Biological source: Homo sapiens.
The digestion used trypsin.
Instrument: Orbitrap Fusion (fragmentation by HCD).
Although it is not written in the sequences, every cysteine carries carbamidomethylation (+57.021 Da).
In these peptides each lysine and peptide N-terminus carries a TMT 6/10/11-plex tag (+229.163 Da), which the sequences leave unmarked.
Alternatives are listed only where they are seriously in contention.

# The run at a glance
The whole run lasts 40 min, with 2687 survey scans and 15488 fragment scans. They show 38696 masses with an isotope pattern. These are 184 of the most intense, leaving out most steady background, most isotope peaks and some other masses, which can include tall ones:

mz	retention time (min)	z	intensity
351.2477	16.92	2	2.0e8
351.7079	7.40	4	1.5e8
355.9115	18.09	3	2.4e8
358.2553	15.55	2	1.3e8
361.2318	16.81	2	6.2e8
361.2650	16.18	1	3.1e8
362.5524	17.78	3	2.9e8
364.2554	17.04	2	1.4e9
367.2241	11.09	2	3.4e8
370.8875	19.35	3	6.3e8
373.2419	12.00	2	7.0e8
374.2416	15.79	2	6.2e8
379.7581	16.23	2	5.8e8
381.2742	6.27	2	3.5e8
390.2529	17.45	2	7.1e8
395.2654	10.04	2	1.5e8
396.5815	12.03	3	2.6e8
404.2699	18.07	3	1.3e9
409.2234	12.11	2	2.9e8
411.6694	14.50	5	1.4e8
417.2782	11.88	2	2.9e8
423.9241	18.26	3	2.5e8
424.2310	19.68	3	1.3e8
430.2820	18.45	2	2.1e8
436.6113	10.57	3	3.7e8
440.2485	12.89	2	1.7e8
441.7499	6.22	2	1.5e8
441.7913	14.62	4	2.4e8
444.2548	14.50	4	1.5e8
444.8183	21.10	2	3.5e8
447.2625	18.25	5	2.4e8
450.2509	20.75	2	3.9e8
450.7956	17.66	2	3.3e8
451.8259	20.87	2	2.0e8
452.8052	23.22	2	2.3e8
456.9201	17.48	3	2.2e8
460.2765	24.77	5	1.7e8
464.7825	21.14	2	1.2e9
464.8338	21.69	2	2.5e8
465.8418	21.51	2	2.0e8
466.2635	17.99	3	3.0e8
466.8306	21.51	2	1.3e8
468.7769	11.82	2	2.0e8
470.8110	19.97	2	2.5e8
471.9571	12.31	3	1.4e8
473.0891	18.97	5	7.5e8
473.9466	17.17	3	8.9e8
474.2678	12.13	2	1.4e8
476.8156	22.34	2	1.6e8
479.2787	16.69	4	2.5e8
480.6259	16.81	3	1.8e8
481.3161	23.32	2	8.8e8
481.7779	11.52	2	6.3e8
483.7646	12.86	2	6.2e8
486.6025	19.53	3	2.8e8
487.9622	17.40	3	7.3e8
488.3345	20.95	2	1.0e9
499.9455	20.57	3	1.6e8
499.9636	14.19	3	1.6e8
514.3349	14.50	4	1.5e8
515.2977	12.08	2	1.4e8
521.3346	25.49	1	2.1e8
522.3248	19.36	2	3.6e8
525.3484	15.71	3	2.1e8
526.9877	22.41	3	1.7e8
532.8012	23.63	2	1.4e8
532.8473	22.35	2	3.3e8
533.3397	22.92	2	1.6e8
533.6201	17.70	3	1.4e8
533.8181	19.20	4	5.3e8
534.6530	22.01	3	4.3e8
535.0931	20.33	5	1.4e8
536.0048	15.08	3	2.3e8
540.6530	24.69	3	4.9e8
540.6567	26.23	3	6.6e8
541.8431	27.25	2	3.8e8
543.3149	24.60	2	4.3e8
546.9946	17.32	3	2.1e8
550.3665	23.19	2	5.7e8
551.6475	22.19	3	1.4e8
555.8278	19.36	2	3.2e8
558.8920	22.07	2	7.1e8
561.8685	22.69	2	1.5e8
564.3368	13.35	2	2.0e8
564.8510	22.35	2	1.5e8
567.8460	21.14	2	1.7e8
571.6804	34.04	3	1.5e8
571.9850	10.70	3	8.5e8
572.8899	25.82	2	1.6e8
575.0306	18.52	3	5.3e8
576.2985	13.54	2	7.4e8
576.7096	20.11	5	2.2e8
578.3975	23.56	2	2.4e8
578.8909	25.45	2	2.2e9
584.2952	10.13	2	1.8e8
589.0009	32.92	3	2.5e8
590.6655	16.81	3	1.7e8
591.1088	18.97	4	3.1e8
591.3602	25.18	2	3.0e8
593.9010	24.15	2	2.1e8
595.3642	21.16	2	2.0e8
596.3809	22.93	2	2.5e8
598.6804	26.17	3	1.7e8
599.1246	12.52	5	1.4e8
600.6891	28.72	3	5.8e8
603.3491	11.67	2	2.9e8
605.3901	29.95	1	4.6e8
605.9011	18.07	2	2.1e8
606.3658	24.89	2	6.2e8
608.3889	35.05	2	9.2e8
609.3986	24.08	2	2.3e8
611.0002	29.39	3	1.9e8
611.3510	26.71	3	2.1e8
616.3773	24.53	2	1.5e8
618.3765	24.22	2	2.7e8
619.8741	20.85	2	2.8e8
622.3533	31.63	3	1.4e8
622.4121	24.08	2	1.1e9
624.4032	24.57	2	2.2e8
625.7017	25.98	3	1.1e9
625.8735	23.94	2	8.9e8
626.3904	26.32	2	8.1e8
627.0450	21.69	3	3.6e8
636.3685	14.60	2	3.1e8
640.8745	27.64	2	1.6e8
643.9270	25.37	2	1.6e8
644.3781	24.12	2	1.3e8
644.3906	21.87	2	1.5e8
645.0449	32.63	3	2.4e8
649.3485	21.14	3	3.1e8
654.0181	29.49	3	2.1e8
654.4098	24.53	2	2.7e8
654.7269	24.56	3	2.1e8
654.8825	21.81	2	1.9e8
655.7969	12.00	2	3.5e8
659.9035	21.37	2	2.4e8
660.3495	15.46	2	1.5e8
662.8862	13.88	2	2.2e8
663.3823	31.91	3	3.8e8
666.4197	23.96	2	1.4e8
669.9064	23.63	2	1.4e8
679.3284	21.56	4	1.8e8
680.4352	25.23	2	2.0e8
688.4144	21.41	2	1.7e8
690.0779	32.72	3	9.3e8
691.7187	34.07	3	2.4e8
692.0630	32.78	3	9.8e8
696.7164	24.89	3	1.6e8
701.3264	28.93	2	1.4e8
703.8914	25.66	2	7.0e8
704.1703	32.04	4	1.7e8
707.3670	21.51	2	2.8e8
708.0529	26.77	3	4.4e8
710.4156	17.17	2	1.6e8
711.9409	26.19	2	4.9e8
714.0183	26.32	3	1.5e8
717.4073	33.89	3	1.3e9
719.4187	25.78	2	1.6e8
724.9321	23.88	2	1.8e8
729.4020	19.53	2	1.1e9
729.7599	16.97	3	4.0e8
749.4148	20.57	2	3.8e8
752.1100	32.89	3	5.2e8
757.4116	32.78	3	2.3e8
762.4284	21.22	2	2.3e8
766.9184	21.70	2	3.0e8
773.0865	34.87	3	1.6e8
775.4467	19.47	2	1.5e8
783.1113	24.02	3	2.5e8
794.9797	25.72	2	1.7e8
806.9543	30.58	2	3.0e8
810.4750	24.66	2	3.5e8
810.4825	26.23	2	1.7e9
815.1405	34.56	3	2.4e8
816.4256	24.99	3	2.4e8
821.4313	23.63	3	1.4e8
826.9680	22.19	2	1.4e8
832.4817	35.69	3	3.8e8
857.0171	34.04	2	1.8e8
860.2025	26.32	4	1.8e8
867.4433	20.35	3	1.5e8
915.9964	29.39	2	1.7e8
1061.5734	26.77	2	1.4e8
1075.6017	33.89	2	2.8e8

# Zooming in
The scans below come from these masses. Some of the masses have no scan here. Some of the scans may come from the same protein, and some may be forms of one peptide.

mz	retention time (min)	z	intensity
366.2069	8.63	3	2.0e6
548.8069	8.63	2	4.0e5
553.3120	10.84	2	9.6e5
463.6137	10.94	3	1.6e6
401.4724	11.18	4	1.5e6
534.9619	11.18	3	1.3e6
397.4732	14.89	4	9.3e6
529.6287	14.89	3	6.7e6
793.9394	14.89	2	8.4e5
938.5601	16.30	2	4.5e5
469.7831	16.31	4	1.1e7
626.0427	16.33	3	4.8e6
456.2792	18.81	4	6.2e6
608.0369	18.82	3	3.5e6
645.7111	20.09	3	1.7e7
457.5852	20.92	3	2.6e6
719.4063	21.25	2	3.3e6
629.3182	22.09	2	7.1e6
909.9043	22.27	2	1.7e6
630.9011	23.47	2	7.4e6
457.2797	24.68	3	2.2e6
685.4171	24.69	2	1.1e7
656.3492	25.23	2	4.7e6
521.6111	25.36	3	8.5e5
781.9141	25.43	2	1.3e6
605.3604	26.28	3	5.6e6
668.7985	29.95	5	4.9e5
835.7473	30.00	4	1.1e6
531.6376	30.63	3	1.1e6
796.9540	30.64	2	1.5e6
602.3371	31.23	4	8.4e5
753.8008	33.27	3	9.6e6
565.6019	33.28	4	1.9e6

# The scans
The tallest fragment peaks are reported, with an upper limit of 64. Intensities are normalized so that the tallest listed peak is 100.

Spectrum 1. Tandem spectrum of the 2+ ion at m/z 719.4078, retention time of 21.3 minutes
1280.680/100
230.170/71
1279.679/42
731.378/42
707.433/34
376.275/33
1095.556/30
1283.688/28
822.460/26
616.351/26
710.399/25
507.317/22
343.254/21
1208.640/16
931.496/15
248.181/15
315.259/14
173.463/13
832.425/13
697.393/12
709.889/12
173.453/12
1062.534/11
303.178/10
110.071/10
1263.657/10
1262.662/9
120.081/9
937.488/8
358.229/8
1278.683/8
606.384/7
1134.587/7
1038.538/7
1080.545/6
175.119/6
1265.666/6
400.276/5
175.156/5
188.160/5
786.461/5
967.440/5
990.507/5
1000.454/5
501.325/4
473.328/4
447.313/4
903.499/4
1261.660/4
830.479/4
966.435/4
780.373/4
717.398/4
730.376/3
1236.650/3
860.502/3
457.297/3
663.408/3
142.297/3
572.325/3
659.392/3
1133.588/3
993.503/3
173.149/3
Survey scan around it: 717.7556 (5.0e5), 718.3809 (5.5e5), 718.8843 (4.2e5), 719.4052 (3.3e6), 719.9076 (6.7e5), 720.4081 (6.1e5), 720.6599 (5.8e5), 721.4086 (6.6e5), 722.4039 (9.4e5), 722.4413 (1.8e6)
Peptide matches: {"LGTDDTVMK": 0.99}
Source protein: Secretagogin (SCGN, O76038)
Annotated peaks:
230.170 whole tag
315.259 a1
343.254 b1
376.275 y1
400.276 b2
473.328 a3
501.325 b3
507.317 y2
606.384 y3
616.351 b4
707.433 y4
710.399 parent-H2O(2+)
731.378 b5
822.460 y5
832.425 b6
903.499 a7
931.496 b7
937.488 y6
1038.538 y7
1062.534 b8
1095.556 y8

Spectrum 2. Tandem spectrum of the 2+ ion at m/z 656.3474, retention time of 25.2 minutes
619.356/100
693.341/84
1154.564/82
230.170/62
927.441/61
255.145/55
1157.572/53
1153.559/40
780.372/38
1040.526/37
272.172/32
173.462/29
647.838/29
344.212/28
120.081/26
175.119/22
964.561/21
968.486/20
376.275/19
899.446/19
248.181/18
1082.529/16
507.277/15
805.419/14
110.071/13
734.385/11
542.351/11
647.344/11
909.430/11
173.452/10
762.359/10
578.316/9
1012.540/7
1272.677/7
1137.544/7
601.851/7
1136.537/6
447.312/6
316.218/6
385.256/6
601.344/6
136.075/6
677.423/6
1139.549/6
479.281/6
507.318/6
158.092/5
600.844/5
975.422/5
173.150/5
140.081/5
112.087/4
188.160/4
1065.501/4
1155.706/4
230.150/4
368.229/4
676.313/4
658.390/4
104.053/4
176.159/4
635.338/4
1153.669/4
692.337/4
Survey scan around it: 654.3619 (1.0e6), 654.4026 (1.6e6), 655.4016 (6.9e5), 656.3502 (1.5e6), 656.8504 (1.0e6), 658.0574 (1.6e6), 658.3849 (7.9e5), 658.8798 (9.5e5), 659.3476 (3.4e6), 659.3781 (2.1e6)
Peptide matches: {"NYADSFLPR": 0.99}
Source protein: Selenocysteine-specific elongation factor (EEFSEC, P57772)
Annotated peaks:
112.087 R-NH3 immonium
120.081 F immonium
136.075 Y immonium
158.092 y1-NH3
175.119 y1
230.170 whole tag
255.145 y2-NH3
272.172 y2
316.218 a1
344.212 b1
368.229 y3-NH3
385.256 y3
479.281 a2
507.277 b2
578.316 b3
601.344 y5-H2O
619.356 y5
647.344 parent-H2O(2+)
647.838 parent-NH3(2+)
676.313 b4-NH3
693.341 b4
734.385 y6
762.359 b5-H2O
780.372 b5
805.419 y7
899.446 a6
909.430 b6-H2O
927.441 b6
968.486 y8
1040.526 b7

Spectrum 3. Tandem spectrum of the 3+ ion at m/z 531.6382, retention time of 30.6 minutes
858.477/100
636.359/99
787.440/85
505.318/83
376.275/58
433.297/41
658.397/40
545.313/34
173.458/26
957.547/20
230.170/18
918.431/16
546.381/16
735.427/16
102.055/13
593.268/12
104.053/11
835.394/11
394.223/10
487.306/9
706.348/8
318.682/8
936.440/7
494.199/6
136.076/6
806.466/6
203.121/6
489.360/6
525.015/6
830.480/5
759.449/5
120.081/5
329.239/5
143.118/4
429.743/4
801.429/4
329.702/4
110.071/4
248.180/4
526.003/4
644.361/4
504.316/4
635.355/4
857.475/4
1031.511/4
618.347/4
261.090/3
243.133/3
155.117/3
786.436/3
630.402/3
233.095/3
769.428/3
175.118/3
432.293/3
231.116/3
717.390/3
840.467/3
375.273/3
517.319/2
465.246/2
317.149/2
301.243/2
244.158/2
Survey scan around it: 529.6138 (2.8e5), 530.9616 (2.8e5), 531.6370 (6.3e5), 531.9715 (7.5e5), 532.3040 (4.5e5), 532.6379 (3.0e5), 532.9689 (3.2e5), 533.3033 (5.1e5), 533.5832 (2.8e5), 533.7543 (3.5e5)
Peptide matches: {"VSELEAVMEK": 0.99}
Source protein: Epidermal growth factor receptor kinase substrate 8-like protein 1 (EPS8L1, Q8TE68)
Annotated peaks:
102.055 E immonium
104.053 M immonium
203.121 internal VM-CO
230.170 whole tag
231.116 internal VM
233.095 internal ME-CO
243.133 internal EL
244.158 y2-H2O(2+)
261.090 internal ME
301.243 a1
318.682 y3(2+)
329.239 b1
376.275 y1
487.306 y2-H2O
505.318 y2
517.319 a3
545.313 b3
618.347 y3-H2O
630.402 a4
636.359 y3
658.397 b4
735.427 y4
759.449 a5
769.428 b5-H2O
787.440 b5
806.466 y5
830.480 a6
840.467 b6-H2O
858.477 b6
957.547 b7

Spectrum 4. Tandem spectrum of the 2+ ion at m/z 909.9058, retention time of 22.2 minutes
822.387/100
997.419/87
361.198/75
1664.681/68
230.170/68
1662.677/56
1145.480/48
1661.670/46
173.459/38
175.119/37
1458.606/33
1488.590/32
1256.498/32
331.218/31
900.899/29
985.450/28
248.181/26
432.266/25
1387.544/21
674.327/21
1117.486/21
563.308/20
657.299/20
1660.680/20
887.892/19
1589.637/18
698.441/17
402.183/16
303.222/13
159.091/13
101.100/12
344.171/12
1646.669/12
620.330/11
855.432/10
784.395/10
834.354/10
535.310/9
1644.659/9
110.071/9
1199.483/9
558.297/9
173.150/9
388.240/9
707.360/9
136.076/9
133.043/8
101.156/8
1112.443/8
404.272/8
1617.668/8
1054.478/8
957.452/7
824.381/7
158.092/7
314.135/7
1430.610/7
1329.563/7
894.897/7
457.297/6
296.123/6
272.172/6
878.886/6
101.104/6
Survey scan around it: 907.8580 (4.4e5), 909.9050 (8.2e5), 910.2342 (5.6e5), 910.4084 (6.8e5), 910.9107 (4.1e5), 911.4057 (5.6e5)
Peptide matches: {"TTMGSDYCPSEWR": 0.99}
Source protein: Stabilizer of axonemal microtubules 5 (SAXO5, Q8NA69)
Annotated peaks:
133.043 C(cam) immonium
136.076 Y immonium
158.092 y1-NH3
159.091 W immonium
175.119 y1
230.170 whole tag
296.123 internal PSE-H2O
303.222 a1
314.135 internal PSE
331.218 b1
344.171 y2-NH3
361.198 y2
404.272 a2
432.266 b2
535.310 a3
563.308 b3
620.330 b4
657.299 y5-NH3
674.327 y5
707.360 b5
822.387 b6
834.354 y6
900.899 parent-H2O(2+)
957.452 a7
985.450 b7
997.419 y7
1112.443 y8
1117.486 a8
1145.480 b8
1199.483 y9
1256.498 y10
1329.563 b10
1387.544 y11
1430.610 a11
1458.606 b11
1488.590 y12

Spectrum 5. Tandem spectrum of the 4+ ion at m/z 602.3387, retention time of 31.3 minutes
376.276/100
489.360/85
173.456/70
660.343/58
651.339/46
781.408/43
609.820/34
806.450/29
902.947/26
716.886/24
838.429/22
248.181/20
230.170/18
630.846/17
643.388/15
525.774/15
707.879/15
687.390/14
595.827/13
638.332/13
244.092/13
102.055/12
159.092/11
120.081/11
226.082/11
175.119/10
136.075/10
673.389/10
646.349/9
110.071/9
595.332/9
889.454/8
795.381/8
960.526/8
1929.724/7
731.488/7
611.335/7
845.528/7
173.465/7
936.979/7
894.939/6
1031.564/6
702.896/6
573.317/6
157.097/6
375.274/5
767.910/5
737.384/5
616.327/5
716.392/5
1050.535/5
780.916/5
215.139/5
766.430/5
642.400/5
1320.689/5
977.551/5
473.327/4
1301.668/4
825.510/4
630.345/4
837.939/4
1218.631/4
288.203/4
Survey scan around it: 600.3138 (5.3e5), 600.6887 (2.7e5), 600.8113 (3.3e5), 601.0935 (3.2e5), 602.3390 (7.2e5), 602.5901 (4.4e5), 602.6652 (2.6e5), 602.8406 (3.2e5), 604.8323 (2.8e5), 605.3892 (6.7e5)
Peptide matches: {"DRDVTFSPATIENELIK": 0.99}
Source protein: Mesencephalic astrocyte-derived neurotrophic factor (MANF, P55145)
Annotated peaks:
102.055 E immonium
120.081 F immonium
215.139 internal TI
226.082 internal EN-H2O
230.170 whole tag
244.092 internal EN
376.276 y1
489.360 y2
525.774 b7(2+)
609.820 b9(2+)
616.327 b3
651.339 b10-H2O(2+)
660.343 b10(2+)
707.879 b11-H2O(2+)
716.886 b11(2+)
731.488 y4
781.408 b12(2+)
838.429 b13(2+)
845.528 y5
902.947 b14(2+)
1031.564 y16(2+)
1050.535 b7
1218.631 b9
1301.668 b10-H2O

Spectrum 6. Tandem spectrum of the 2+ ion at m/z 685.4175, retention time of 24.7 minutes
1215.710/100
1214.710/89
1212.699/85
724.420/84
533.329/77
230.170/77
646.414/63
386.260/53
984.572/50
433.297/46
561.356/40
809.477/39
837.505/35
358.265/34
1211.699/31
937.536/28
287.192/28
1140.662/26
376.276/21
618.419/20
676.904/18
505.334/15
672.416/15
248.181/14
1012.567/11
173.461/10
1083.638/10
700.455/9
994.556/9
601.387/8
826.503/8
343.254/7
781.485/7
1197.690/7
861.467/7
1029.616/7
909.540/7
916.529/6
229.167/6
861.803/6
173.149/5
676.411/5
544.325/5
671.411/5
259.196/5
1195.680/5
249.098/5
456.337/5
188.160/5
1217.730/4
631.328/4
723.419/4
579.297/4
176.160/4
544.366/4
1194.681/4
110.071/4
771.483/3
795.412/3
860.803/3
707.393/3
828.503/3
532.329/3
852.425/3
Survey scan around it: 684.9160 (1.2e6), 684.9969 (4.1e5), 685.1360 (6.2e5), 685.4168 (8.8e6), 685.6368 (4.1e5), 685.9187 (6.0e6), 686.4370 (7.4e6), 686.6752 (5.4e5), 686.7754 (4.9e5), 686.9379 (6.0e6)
Peptide matches: {"GVFIYQGK": 0.99}
Source protein: Izumo sperm-egg fusion protein 3 (IZUMO3, Q5VZ72)
Annotated peaks:
230.170 whole tag
259.196 a1
287.192 b1
358.265 a2
376.276 y1
386.260 b2
433.297 y2
505.334 a3
533.329 b3
544.325 y3-NH3
561.356 y3
618.419 a4
646.414 b4
676.411 parent-H2O(2+)
676.904 parent-NH3(2+)
707.393 y4-NH3
724.420 y4
781.485 a5
809.477 b5
837.505 y5
909.540 a6
937.536 b6
984.572 y6
994.556 b7
1083.638 y7

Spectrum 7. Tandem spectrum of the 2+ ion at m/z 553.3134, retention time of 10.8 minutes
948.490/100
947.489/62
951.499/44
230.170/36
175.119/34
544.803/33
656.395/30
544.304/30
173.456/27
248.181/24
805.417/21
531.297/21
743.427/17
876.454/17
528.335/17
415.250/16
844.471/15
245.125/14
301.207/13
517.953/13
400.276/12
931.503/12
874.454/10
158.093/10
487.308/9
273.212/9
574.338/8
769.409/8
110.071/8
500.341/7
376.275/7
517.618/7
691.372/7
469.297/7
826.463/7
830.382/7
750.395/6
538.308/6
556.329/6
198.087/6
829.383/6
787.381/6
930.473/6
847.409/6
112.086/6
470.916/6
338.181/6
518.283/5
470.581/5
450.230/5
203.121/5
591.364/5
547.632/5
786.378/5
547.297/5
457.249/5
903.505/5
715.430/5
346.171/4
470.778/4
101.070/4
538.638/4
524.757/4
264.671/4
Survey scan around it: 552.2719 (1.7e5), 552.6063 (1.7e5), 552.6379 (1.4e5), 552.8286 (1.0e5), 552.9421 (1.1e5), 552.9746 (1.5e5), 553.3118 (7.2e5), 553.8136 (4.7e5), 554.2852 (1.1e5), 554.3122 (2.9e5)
Peptide matches: {"ANLQSTSR": 0.99}
Source protein: DmX-like protein 1 (DMXL1, Q9Y485)
Annotated peaks:
101.070 Q immonium
112.086 R-NH3 immonium
158.093 y1-NH3
175.119 y1
230.170 whole tag
245.125 y2-NH3
273.212 a1
301.207 b1
346.171 y3-NH3
415.250 b2
450.230 y4
500.341 a3
528.335 b3
544.304 parent-H2O(2+)
544.803 parent-NH3(2+)
656.395 b4
691.372 y6
715.430 a5
743.427 b5
805.417 y7
826.463 b6-H2O
844.471 b6
903.505 a7
931.503 b7

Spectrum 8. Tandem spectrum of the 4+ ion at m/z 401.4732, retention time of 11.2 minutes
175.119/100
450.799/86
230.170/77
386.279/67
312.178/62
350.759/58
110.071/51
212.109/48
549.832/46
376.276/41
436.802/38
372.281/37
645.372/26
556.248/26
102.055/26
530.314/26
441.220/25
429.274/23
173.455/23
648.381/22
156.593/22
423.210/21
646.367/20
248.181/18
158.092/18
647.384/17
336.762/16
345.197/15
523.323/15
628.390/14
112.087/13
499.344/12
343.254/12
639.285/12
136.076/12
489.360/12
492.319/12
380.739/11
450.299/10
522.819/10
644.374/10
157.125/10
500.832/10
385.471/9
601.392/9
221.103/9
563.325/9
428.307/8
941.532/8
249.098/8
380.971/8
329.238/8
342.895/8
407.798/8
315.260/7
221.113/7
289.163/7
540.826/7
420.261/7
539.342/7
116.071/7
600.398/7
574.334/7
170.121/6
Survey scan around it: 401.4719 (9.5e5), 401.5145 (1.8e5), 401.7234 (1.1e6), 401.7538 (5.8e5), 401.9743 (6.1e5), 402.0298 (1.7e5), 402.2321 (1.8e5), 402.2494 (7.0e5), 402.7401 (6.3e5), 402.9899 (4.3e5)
Peptide matches: {"LKAEM[+15.9949]DEHR": 0.99}
Source protein: Serine/threonine-protein kinase TAO3 (TAOK3, Q9H2K8) (or a close relative)
Annotated peaks:
102.055 E immonium
110.071 H immonium
112.087 R-NH3 immonium
156.593 y2(2+)
158.092 y1-NH3
175.119 y1
212.109 y3-H2O(2+)
221.113 y3(2+)
230.170 whole tag
312.178 y2
315.260 a1
343.254 b1
350.759 b2(2+)
385.471 parent-CH4SO(4+)
386.279 b3(2+)
423.210 y3-H2O
441.220 y3
450.799 b4(2+)
556.248 y4
639.285 y5-CH4SO

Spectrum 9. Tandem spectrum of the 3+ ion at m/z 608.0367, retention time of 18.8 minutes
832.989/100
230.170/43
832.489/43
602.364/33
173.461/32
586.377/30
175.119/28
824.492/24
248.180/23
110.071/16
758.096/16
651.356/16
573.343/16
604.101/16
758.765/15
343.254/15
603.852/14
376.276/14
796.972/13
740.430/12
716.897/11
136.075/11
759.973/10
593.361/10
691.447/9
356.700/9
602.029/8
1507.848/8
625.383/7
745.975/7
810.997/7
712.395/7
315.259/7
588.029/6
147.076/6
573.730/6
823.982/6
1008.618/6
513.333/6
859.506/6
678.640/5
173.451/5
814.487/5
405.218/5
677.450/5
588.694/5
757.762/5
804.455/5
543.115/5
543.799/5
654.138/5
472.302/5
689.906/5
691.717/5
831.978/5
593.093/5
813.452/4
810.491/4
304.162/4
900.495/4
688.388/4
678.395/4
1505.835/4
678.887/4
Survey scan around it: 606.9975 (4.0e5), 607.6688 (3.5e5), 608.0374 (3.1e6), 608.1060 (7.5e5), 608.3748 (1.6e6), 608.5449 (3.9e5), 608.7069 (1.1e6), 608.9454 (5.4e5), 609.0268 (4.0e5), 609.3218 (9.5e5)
Peptide matches: {"LTEQLKPLHER": 0.99}
Source protein: Dedicator of cytokinesis protein 5 (DOCK5, Q9H7D0)
Annotated peaks:
110.071 H immonium
175.119 y1
230.170 whole tag
304.162 y2
315.259 a1
343.254 b1
573.343 b3
586.377 b6(2+)
602.029 parent-H2O(3+)
602.364 parent-NH3(3+)
625.383 y8(2+)
651.356 y5
689.906 y9(2+)
691.447 b8(2+)
740.430 y10(2+)
759.973 b9(2+)
814.487 b5
824.492 b10(2+)
1008.618 y6

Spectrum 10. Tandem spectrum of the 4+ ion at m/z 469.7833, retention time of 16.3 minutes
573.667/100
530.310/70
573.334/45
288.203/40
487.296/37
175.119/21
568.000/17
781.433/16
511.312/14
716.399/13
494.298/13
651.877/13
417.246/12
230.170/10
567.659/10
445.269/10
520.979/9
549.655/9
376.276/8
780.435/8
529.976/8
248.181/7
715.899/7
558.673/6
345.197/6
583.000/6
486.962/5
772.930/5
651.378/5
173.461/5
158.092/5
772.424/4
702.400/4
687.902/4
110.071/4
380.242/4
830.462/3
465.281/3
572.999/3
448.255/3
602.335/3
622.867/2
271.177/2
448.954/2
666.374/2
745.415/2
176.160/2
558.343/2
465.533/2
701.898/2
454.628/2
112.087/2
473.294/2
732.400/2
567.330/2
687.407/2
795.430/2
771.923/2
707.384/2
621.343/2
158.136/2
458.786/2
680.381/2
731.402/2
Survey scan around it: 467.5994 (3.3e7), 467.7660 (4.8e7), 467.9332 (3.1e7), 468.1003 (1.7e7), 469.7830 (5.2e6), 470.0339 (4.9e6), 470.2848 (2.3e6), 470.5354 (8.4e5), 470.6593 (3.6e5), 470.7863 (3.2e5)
Peptide matches: {"DGKLDKDEIR": 0.99}
Source protein: Reticulocalbin-1 (RCN1, Q15293)
Annotated peaks:
112.087 R-NH3 immonium
158.092 y1-NH3
175.119 y1
230.170 whole tag
271.177 y2-NH3
288.203 y2
345.197 b1
380.242 b3(2+)
417.246 y3
445.269 y5(2+)
448.954 b6(3+)
465.281 parent-H2O(4+)
465.533 parent-H2O(4+)+i
473.294 internal DK
487.296 b7(3+)
494.298 b5(2+)
511.312 y9(3+)
530.310 b8(3+)
568.000 b9(3+)
602.335 internal KDE

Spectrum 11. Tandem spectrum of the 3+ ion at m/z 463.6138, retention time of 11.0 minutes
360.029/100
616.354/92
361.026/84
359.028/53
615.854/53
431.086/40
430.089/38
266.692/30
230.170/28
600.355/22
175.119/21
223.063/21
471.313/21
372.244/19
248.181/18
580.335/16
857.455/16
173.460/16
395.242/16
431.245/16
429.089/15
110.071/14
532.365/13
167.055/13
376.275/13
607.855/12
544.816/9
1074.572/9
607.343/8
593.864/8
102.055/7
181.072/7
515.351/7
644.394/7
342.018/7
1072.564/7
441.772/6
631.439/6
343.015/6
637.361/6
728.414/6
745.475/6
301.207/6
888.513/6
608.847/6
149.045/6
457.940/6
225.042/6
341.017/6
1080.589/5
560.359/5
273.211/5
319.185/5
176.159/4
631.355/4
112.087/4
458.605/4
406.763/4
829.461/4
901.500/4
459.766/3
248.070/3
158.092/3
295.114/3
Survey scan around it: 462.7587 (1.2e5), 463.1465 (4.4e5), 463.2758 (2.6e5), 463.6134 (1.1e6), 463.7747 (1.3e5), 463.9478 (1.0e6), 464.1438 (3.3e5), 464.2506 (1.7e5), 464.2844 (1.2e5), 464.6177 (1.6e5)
Peptide matches: {"AAVEQEKR": 0.99}
Source protein: Early endosome antigen 1 (EEA1, Q15075)
Annotated peaks:
102.055 E immonium
112.087 R-NH3 immonium
158.092 y1-NH3
175.119 y1
230.170 whole tag
266.692 y2(2+)
273.211 a1
301.207 b1
372.244 b2
395.242 y4(2+)
457.940 parent-NH3(3+)
459.766 y5(2+)
471.313 b3
515.351 y2-NH3
544.816 y7(2+)
600.355 b4
607.855 b7(2+)
644.394 y3-NH3
728.414 b5
829.461 a6
857.455 b6
901.500 y5-NH3

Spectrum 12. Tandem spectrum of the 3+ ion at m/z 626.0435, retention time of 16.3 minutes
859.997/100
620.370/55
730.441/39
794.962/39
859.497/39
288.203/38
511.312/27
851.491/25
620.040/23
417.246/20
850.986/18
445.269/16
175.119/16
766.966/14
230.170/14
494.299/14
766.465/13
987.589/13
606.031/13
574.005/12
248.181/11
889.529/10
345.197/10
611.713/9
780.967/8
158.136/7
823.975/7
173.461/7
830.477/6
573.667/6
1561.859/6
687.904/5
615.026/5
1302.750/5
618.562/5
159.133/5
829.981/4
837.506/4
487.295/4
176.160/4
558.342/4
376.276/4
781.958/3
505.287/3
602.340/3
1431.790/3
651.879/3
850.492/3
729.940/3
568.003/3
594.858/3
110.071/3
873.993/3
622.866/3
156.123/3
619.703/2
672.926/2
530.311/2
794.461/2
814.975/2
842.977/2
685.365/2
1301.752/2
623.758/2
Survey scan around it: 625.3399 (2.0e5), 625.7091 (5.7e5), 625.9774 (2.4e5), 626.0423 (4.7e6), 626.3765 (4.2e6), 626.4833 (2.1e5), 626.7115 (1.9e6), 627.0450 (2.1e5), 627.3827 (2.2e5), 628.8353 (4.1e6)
Same neutral mass as scan 10, at another charge and at about the same time. Shared peaks include that scan's b1, b5(2+), y1, y2, y3, y5(2+) and y9(3+).
Peptide matches: {"DGKLDKDEIR": 0.99}
Source protein: Reticulocalbin-1 (RCN1, Q15293)
Annotated peaks:
175.119 y1
230.170 whole tag
288.203 y2
345.197 b1
417.246 y3
445.269 y5(2+)
494.299 b5(2+)
511.312 y9(3+)
620.040 parent-H2O(3+)
620.370 parent-NH3(3+)
672.926 b6(2+)
730.441 b7(2+)
766.465 y9(2+)
766.966 y9(2+)+i
794.962 b8(2+)
889.529 y5
987.589 b5

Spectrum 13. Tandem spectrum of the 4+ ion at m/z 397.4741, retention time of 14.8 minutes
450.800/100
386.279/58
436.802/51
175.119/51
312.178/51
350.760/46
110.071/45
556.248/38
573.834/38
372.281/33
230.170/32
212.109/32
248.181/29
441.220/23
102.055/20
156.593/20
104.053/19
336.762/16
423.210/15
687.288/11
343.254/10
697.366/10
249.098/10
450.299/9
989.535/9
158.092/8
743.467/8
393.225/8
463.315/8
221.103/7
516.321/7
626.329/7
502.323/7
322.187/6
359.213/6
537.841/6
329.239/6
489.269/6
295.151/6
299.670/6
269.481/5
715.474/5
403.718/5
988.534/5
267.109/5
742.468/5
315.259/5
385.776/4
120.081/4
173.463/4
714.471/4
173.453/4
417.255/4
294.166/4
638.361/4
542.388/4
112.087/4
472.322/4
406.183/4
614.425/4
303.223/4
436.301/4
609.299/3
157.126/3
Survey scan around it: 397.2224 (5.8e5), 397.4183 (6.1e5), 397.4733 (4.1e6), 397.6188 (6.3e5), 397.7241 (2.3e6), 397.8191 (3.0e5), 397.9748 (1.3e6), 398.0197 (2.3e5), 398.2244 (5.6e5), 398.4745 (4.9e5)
Against scan 8, this peptide measures about 16.00 Da lighter. Recurring here: that scan's b2(2+), b3(2+), b4(2+), y1, y2, y2(2+), y3 and y4.
Peptide matches: {"LKAEMDEHR": 0.99}
Source protein: Serine/threonine-protein kinase TAO3 (TAOK3, Q9H2K8) (or a close relative)
Annotated peaks:
102.055 E immonium
104.053 M immonium
110.071 H immonium
112.087 R-NH3 immonium
156.593 y2(2+)
158.092 y1-NH3
175.119 y1
212.109 y3-H2O(2+)
230.170 whole tag
249.098 internal EH-H2O
267.109 internal EH
294.166 y2-H2O
295.151 y2-NH3
312.178 y2
315.259 a1
343.254 b1
350.760 b2(2+)
386.279 b3(2+)
423.210 y3-H2O
441.220 y3
450.800 b4(2+)
516.321 b5(2+)
556.248 y4
573.834 b6(2+)
638.361 b7(2+)
687.288 y5

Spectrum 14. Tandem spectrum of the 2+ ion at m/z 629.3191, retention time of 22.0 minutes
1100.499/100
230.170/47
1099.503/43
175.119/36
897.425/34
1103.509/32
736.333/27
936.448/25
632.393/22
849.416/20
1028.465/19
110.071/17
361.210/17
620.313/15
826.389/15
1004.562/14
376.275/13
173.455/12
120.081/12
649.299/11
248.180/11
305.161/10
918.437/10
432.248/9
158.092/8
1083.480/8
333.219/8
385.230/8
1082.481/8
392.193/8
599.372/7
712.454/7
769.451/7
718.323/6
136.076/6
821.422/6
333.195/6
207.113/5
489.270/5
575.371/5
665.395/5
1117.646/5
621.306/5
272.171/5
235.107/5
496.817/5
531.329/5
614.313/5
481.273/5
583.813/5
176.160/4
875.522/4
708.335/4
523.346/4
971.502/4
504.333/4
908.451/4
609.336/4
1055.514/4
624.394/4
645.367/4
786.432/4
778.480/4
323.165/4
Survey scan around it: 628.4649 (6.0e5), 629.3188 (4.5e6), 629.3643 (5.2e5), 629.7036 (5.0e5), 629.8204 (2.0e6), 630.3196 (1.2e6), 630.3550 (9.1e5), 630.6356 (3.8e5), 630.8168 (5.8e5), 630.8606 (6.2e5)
Peptide matches: {"MAGCSLSFR": 0.99}
Source protein: Sulfotransferase 1A1 (SULT1A1, P50225) (or a close relative)
Annotated peaks:
120.081 F immonium
158.092 y1-NH3
175.119 y1
230.170 whole tag
305.161 y2-NH3
333.219 a1
361.210 b1
392.193 y3-NH3
432.248 b2
489.270 b3
609.336 y5
620.313 parent-H2O(2+)
621.306 a4
649.299 b4
708.335 a5
718.323 b5-H2O
736.333 b5
821.422 a6
826.389 y7
849.416 b6
897.425 y8
908.451 a7
918.437 b7-H2O
936.448 b7

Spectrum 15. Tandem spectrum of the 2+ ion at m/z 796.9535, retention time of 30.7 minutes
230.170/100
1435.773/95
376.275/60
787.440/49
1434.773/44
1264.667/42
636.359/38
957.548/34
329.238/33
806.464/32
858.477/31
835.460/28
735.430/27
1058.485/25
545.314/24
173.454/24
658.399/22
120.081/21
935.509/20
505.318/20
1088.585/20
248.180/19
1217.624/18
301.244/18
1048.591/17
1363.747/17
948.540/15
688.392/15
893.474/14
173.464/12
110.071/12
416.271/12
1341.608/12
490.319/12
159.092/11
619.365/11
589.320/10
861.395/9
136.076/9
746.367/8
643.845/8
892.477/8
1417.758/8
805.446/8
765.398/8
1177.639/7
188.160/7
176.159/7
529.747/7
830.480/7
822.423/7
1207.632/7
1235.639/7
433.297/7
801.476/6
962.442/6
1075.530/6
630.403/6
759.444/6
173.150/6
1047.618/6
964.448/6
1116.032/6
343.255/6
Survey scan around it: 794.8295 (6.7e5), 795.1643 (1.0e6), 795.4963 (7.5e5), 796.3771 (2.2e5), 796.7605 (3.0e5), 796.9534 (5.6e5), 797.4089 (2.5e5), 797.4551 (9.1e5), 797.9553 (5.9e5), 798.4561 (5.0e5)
The same neutral mass as scan 3, at another charge and at about the same time. Shared peaks include that scan's b5, b6, b7, y1, y2, y3, y4 and y5.
Peptide matches: {"VSELEAVMEK": 0.99}
Source protein: Epidermal growth factor receptor kinase substrate 8-like protein 1 (EPS8L1, Q8TE68)
Annotated peaks:
230.170 whole tag
301.244 a1
329.238 b1
376.275 y1
416.271 b2
505.318 y2
545.314 b3
589.320 y8(2+)
630.403 a4
636.359 y3
658.399 b4
735.430 y4
759.444 a5
787.440 b5
806.464 y5
830.480 a6
858.477 b6
935.509 y6
957.548 b7
1048.591 y7
1088.585 b8
1177.639 y8
1217.624 b9
1264.667 y9

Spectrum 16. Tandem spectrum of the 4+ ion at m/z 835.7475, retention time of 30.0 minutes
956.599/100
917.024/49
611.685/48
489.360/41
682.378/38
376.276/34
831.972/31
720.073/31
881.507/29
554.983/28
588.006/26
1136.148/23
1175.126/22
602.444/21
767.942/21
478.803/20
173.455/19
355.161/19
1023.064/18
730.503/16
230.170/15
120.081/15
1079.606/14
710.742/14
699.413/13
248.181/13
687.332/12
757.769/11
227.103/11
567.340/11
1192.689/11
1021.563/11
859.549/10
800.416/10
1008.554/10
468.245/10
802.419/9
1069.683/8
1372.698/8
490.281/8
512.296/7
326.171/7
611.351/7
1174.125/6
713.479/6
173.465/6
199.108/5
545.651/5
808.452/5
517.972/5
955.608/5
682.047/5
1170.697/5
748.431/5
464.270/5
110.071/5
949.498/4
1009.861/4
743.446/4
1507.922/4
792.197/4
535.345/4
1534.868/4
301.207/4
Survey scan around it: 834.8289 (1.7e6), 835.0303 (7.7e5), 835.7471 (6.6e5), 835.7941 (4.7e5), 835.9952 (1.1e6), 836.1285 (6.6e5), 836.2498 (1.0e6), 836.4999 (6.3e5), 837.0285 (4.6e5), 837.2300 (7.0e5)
Peptide matches: {"VGTKGPGDNLHQVAPDLLLPEQIIK": 0.99}
Source protein: Testis-expressed protein 47 (TEX47, Q8TBZ9)
Annotated peaks:
110.071 H immonium
199.108 internal PE-CO
227.103 internal PE
230.170 whole tag
326.171 internal PDL
355.161 internal PEQ
376.276 y1
468.245 internal LPEQ
478.803 y6(2+)
489.360 y2
512.296 b11(3+)
535.345 y7(2+)
554.983 b12(3+)
588.006 b13(3+)
602.444 y3
611.685 b14(3+)
682.378 b16(3+)
699.413 b10(2+)
713.479 y4-NH3
720.073 b17(3+)
730.503 y4
757.769 b18(3+)
767.942 b11(2+)
831.972 b12(2+)
859.549 y5
881.507 b13(2+)
917.024 b14(2+)
956.599 y6
1023.064 b16(2+)
1069.683 y7
1079.606 b17(2+)
1136.148 b18(2+)
1170.697 b8
1192.689 b19(2+)
1507.922 y11
1534.868 b11

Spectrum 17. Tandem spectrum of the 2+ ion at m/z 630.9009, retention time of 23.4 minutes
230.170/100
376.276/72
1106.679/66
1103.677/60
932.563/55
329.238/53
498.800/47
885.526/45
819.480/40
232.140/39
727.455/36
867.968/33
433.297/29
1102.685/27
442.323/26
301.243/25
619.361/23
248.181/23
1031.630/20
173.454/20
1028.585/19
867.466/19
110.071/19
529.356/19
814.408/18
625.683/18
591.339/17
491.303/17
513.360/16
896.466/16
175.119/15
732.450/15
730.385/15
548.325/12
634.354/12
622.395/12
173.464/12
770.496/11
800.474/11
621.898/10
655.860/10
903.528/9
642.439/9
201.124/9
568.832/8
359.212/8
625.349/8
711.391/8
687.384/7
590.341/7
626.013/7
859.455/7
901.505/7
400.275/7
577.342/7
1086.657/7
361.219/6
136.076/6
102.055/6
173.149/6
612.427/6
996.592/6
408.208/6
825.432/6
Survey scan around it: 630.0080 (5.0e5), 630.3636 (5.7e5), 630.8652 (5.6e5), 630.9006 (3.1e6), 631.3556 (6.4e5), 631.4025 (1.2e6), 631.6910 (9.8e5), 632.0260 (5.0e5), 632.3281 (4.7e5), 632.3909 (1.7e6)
Peptide matches: {"VLSLQDK": 0.99}
Source protein: Probable proline--tRNA ligase, mitochondrial (PARS2, Q7L3T8) (or a close relative)
Annotated peaks:
230.170 whole tag
301.243 a1
329.238 b1
376.276 y1
442.323 b2
491.303 y2
529.356 b3
619.361 y3
621.898 parent-H2O(2+)
622.395 parent-H2O(2+)+i
642.439 b4
732.450 y4
770.496 b5
819.480 y5
885.526 b6
932.563 y6
Probable second peptide in the scan: EGASILLDGR [z=2] - y1 175.119, y2 232.140, b5 687.384, b6 800.474, y9 901.505, b8 1028.585

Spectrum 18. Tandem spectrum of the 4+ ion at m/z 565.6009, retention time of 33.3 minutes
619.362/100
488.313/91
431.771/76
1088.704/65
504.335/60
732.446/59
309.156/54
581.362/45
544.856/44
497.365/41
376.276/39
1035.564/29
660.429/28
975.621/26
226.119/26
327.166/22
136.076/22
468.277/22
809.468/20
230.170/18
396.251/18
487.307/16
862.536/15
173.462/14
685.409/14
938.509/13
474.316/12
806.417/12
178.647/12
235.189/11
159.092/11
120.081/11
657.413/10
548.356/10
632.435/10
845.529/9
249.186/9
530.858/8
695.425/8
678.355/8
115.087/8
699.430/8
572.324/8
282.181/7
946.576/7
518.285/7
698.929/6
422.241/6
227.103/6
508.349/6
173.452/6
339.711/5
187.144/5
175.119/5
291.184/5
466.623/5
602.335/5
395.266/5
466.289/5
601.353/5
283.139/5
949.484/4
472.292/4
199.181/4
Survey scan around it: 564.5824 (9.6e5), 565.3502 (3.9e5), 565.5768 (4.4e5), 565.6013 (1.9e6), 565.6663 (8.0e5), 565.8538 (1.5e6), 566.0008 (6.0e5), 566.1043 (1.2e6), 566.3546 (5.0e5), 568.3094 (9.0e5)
Peptide matches: {"THLPLALLPQTLLDQK": 0.99}
Source protein: Sulfotransferase 1A1 (SULT1A1, P50225) (or a close relative)
Annotated peaks:
226.119 internal PQ
230.170 whole tag
282.181 b3-H2O(2+)
291.184 b3(2+)
309.156 internal PQT-H2O
327.166 internal PQT
339.711 b4(2+)
376.276 y1
395.266 internal LPLA
396.251 b5(2+)
431.771 b6(2+)
468.277 b2
487.307 y2-NH3
488.313 b7(2+)
504.335 y2
508.349 internal PLALL
544.856 b8(2+)
581.362 b3
601.353 y3-H2O
602.335 y3-NH3
619.362 y3
657.413 b10(2+)
698.929 b11-H2O(2+)
699.430 y10(2+)
732.446 y4
845.529 y5
862.536 b6
946.576 y6
975.621 b7
1088.704 b8

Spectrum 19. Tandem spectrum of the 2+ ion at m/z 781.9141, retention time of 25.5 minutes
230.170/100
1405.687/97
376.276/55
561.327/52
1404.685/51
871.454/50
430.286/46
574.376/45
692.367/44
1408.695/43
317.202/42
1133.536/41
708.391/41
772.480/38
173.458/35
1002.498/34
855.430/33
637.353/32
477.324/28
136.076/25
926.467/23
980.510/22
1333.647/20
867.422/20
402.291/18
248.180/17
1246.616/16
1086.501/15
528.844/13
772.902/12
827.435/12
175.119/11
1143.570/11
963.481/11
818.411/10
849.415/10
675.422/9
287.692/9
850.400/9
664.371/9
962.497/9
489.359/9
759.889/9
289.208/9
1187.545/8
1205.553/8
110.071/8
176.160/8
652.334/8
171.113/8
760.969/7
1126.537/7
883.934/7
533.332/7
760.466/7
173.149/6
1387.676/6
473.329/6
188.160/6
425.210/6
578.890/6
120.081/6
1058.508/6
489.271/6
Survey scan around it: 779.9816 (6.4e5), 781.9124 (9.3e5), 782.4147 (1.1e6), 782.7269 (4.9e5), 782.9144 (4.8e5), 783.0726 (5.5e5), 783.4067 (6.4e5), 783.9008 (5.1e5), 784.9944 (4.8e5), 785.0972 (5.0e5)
Peptide matches: {"SIMMYACTK": 0.99}
Source protein: DmX-like protein 1 (DMXL1, Q9Y485)
Annotated peaks:
136.076 Y immonium
230.170 whole tag
289.208 a1
317.202 b1
376.276 y1
402.291 a2
430.286 b2
477.324 y2
533.332 a3
561.327 b3
637.353 y3
664.371 a4
692.367 b4
708.391 y4
772.902 parent-H2O(2+)
827.435 a5
855.430 b5
871.454 y5
926.467 b6
1002.498 y6
1058.508 a7
1086.501 b7
1133.536 y7
1187.545 b8
1246.616 y8

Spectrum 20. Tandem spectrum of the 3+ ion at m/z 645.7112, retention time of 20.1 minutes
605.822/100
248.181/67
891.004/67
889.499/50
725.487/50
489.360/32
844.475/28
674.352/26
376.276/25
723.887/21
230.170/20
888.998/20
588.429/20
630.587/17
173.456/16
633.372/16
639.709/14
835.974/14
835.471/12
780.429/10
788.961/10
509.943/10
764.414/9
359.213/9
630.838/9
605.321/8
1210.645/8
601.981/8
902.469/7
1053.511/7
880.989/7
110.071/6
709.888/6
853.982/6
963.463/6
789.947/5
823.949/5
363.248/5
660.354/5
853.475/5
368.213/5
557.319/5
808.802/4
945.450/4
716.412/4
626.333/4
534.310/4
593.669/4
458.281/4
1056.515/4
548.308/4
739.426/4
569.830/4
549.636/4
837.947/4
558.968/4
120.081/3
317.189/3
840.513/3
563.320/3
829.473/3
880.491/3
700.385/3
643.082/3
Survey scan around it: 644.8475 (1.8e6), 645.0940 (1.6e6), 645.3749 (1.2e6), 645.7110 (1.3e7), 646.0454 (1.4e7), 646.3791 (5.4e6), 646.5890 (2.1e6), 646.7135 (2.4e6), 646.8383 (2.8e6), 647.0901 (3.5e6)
Peptide matches: unassigned

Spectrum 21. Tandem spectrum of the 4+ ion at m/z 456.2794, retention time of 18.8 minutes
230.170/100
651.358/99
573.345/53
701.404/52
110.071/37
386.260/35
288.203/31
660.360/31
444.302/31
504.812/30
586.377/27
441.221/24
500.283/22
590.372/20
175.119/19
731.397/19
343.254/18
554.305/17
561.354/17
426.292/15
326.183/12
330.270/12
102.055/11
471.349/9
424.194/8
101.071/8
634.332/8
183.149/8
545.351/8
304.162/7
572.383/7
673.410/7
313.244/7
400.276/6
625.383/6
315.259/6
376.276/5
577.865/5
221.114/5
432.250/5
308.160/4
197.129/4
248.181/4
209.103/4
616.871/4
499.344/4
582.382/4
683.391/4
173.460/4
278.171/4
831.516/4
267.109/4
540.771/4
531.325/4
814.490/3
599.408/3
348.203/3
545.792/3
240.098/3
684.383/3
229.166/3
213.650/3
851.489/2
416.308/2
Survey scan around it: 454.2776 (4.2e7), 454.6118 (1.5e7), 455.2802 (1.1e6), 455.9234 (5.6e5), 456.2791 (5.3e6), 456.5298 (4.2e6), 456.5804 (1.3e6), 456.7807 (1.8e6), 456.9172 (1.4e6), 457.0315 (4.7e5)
Same neutral mass as scan 9, at another charge and at about the same time. Shared peaks include that scan's b1, b3, b5, b6(2+), y1, y2, y5 and y8(2+).
Peptide matches: {"LTEQLKPLHER": 0.99}
Source protein: Dedicator of cytokinesis protein 5 (DOCK5, Q9H7D0)
Annotated peaks:
101.071 Q immonium
102.055 E immonium
110.071 H immonium
175.119 y1
221.114 y3(2+)
230.170 whole tag
267.109 internal HE
304.162 y2
315.259 a1
326.183 y5(2+)
343.254 b1
348.203 internal PLH
416.308 a2
424.194 y3-NH3
426.292 b2-H2O
441.221 y3
444.302 b2
471.349 internal LK
504.812 y6(2+)
545.351 a3
554.305 y4
561.354 y7(2+)
573.345 b3
577.865 b6-NH3(2+)
586.377 b6(2+)
599.408 internal QLK
616.871 y8-NH3(2+)
625.383 y8(2+)
634.332 y5-NH3
651.358 y5
673.410 a4
683.391 b4-H2O
684.383 b4-NH3
701.404 b4
814.490 b5

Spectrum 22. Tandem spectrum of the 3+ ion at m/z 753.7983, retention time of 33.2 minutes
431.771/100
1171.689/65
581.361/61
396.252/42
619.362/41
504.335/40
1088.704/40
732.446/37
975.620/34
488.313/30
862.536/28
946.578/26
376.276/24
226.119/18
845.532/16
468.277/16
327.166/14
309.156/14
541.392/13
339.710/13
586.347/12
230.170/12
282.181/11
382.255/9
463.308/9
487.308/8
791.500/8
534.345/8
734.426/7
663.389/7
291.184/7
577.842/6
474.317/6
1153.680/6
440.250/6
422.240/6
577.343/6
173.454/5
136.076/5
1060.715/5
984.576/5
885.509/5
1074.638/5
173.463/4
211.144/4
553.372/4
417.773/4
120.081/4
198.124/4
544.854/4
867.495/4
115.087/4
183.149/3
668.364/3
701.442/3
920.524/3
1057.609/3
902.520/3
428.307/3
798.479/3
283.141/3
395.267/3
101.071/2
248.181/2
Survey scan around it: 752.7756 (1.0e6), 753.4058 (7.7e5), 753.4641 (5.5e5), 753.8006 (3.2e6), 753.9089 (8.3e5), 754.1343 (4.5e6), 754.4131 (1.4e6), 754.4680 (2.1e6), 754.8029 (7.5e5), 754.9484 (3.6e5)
The same neutral mass as scan 18, at another charge and at about the same time. Shared peaks include scan 18's b8, b8(2+), y1, y2, y3, y4, y5 and y6.
Peptide matches: {"THLPLALLPQTLLDQK": 0.99}
Source protein: Sulfotransferase 1A1 (SULT1A1, P50225) (or a close relative)
Annotated peaks:
101.071 Q immonium
183.149 internal LP-CO
198.124 internal PQ-CO
211.144 internal LP
226.119 internal PQ
230.170 whole tag
282.181 b3-H2O(2+)
291.184 b3(2+)
309.156 internal PQT-H2O
327.166 internal PQT
339.710 b4(2+)
376.276 y1
395.267 internal LPLA
396.252 b5(2+)
431.771 b6(2+)
440.250 internal LPQT
468.277 b2
487.308 y2-NH3
488.313 b7(2+)
504.335 y2
544.854 b8(2+)
553.372 a3
577.343 y8-H2O(2+)
577.842 y8-H2O(2+)+i
581.361 b3
586.347 y8(2+)
619.362 y3
668.364 internal PQTLLD
732.446 y4
791.500 b5
845.532 y5
862.536 b6
946.578 y6
975.620 b7
1057.609 y7-NH3
1060.715 a8
1074.638 y7
1088.704 b8
1153.680 y8-H2O
1171.689 y8

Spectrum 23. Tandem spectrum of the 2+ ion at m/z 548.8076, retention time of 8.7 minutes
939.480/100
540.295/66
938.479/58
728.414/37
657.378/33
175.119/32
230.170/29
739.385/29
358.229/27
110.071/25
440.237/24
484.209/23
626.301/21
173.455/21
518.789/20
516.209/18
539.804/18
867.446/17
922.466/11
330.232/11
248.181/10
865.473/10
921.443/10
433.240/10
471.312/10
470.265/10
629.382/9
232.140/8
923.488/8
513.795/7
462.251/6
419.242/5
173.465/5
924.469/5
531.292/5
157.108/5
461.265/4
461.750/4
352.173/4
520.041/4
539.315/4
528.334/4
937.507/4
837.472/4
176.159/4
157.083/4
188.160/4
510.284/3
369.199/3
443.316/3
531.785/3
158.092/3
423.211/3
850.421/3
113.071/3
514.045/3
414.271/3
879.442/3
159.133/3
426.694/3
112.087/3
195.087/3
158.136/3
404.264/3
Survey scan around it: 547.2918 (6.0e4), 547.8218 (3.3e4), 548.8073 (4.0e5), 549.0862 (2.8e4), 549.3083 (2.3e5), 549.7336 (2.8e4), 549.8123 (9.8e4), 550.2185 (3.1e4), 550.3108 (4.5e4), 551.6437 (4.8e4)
Peptide matches: {"QLGEAHGR": 0.99}
Source protein: Early endosome antigen 1 (EEA1, Q15075)
Annotated peaks:
110.071 H immonium
112.087 R-NH3 immonium
157.108 y1-H2O
158.092 y1-NH3
175.119 y1
195.087 internal HG
230.170 whole tag
232.140 y2
330.232 a1
352.173 y3-NH3
358.229 b1
369.199 y3
423.211 y4-NH3
433.240 b6(2+)
440.237 y4
443.316 a2
461.750 b7(2+)
471.312 b2
528.334 b3
539.804 parent-H2O(2+)
540.295 parent-NH3(2+)
626.301 y6
629.382 a4
657.378 b4
728.414 b5
739.385 y7
865.473 b6

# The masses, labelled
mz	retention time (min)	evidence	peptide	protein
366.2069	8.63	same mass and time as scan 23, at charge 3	QLGEAHGR	EEA1
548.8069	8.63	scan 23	QLGEAHGR	EEA1
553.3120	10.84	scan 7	ANLQSTSR	DMXL1
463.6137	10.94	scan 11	AAVEQEKR	EEA1
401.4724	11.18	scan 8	LKAEM[+15.9949]DEHR	TAOK3 (or a close relative)
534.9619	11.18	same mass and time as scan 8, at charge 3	LKAEM[+15.9949]DEHR	TAOK3 (or a close relative)
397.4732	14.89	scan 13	LKAEMDEHR	TAOK3 (or a close relative)
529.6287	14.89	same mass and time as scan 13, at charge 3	LKAEMDEHR	TAOK3 (or a close relative)
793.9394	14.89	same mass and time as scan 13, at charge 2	LKAEMDEHR	TAOK3 (or a close relative)
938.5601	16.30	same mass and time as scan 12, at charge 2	DGKLDKDEIR	RCN1
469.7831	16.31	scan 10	DGKLDKDEIR	RCN1
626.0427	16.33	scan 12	DGKLDKDEIR	RCN1
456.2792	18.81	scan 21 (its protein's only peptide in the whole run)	LTEQLKPLHER	DOCK5 (rests on one peptide)
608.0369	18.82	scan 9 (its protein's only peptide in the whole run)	LTEQLKPLHER	DOCK5 (rests on one peptide)
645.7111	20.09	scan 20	unassigned	-
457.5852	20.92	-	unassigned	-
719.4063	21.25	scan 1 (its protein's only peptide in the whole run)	LGTDDTVMK	SCGN (rests on one peptide)
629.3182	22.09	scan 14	MAGCSLSFR	SULT1A1 (or a close relative)
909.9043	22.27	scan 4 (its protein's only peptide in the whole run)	TTMGSDYCPSEWR	SAXO5 (rests on one peptide)
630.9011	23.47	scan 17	VLSLQDK	PARS2 (or a close relative)
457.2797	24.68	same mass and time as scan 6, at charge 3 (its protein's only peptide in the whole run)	GVFIYQGK	IZUMO3 (rests on one peptide)
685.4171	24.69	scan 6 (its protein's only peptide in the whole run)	GVFIYQGK	IZUMO3 (rests on one peptide)
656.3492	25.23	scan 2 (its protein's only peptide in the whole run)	NYADSFLPR	EEFSEC (rests on one peptide)
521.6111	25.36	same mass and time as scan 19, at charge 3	SIMMYACTK	DMXL1
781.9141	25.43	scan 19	SIMMYACTK	DMXL1
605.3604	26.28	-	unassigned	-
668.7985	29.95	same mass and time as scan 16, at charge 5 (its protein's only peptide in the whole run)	VGTKGPGDNLHQVAPDLLLPEQIIK	TEX47 (rests on one peptide)
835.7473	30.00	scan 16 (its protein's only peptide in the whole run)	VGTKGPGDNLHQVAPDLLLPEQIIK	TEX47 (rests on one peptide)
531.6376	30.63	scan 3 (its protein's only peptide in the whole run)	VSELEAVMEK	EPS8L1 (rests on one peptide)
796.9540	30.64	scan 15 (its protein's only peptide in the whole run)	VSELEAVMEK	EPS8L1 (rests on one peptide)
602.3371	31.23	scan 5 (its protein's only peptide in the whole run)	DRDVTFSPATIENELIK	MANF (rests on one peptide)
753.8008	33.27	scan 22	THLPLALLPQTLLDQK	SULT1A1 (or a close relative)
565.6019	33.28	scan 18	THLPLALLPQTLLDQK	SULT1A1 (or a close relative)

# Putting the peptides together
- Scans 7 and 19: 2 peptides of DmX-like protein 1 (DMXL1, Q9Y485). These scans cover residues 545-553 and 935-942 of its 3027 residues.
- Scans 11 and 23: 2 peptides of Early endosome antigen 1 (EEA1, Q15075). These scans cover residues 429-436 and 1184-1191 of its 1411 residues.
- Scans 14, 18 and 22: 2 peptides of Sulfotransferase 1A1 (SULT1A1, P50225). These scans cover residues 107-122 and 284-292 of its 295 residues. Each could also come from a close relative.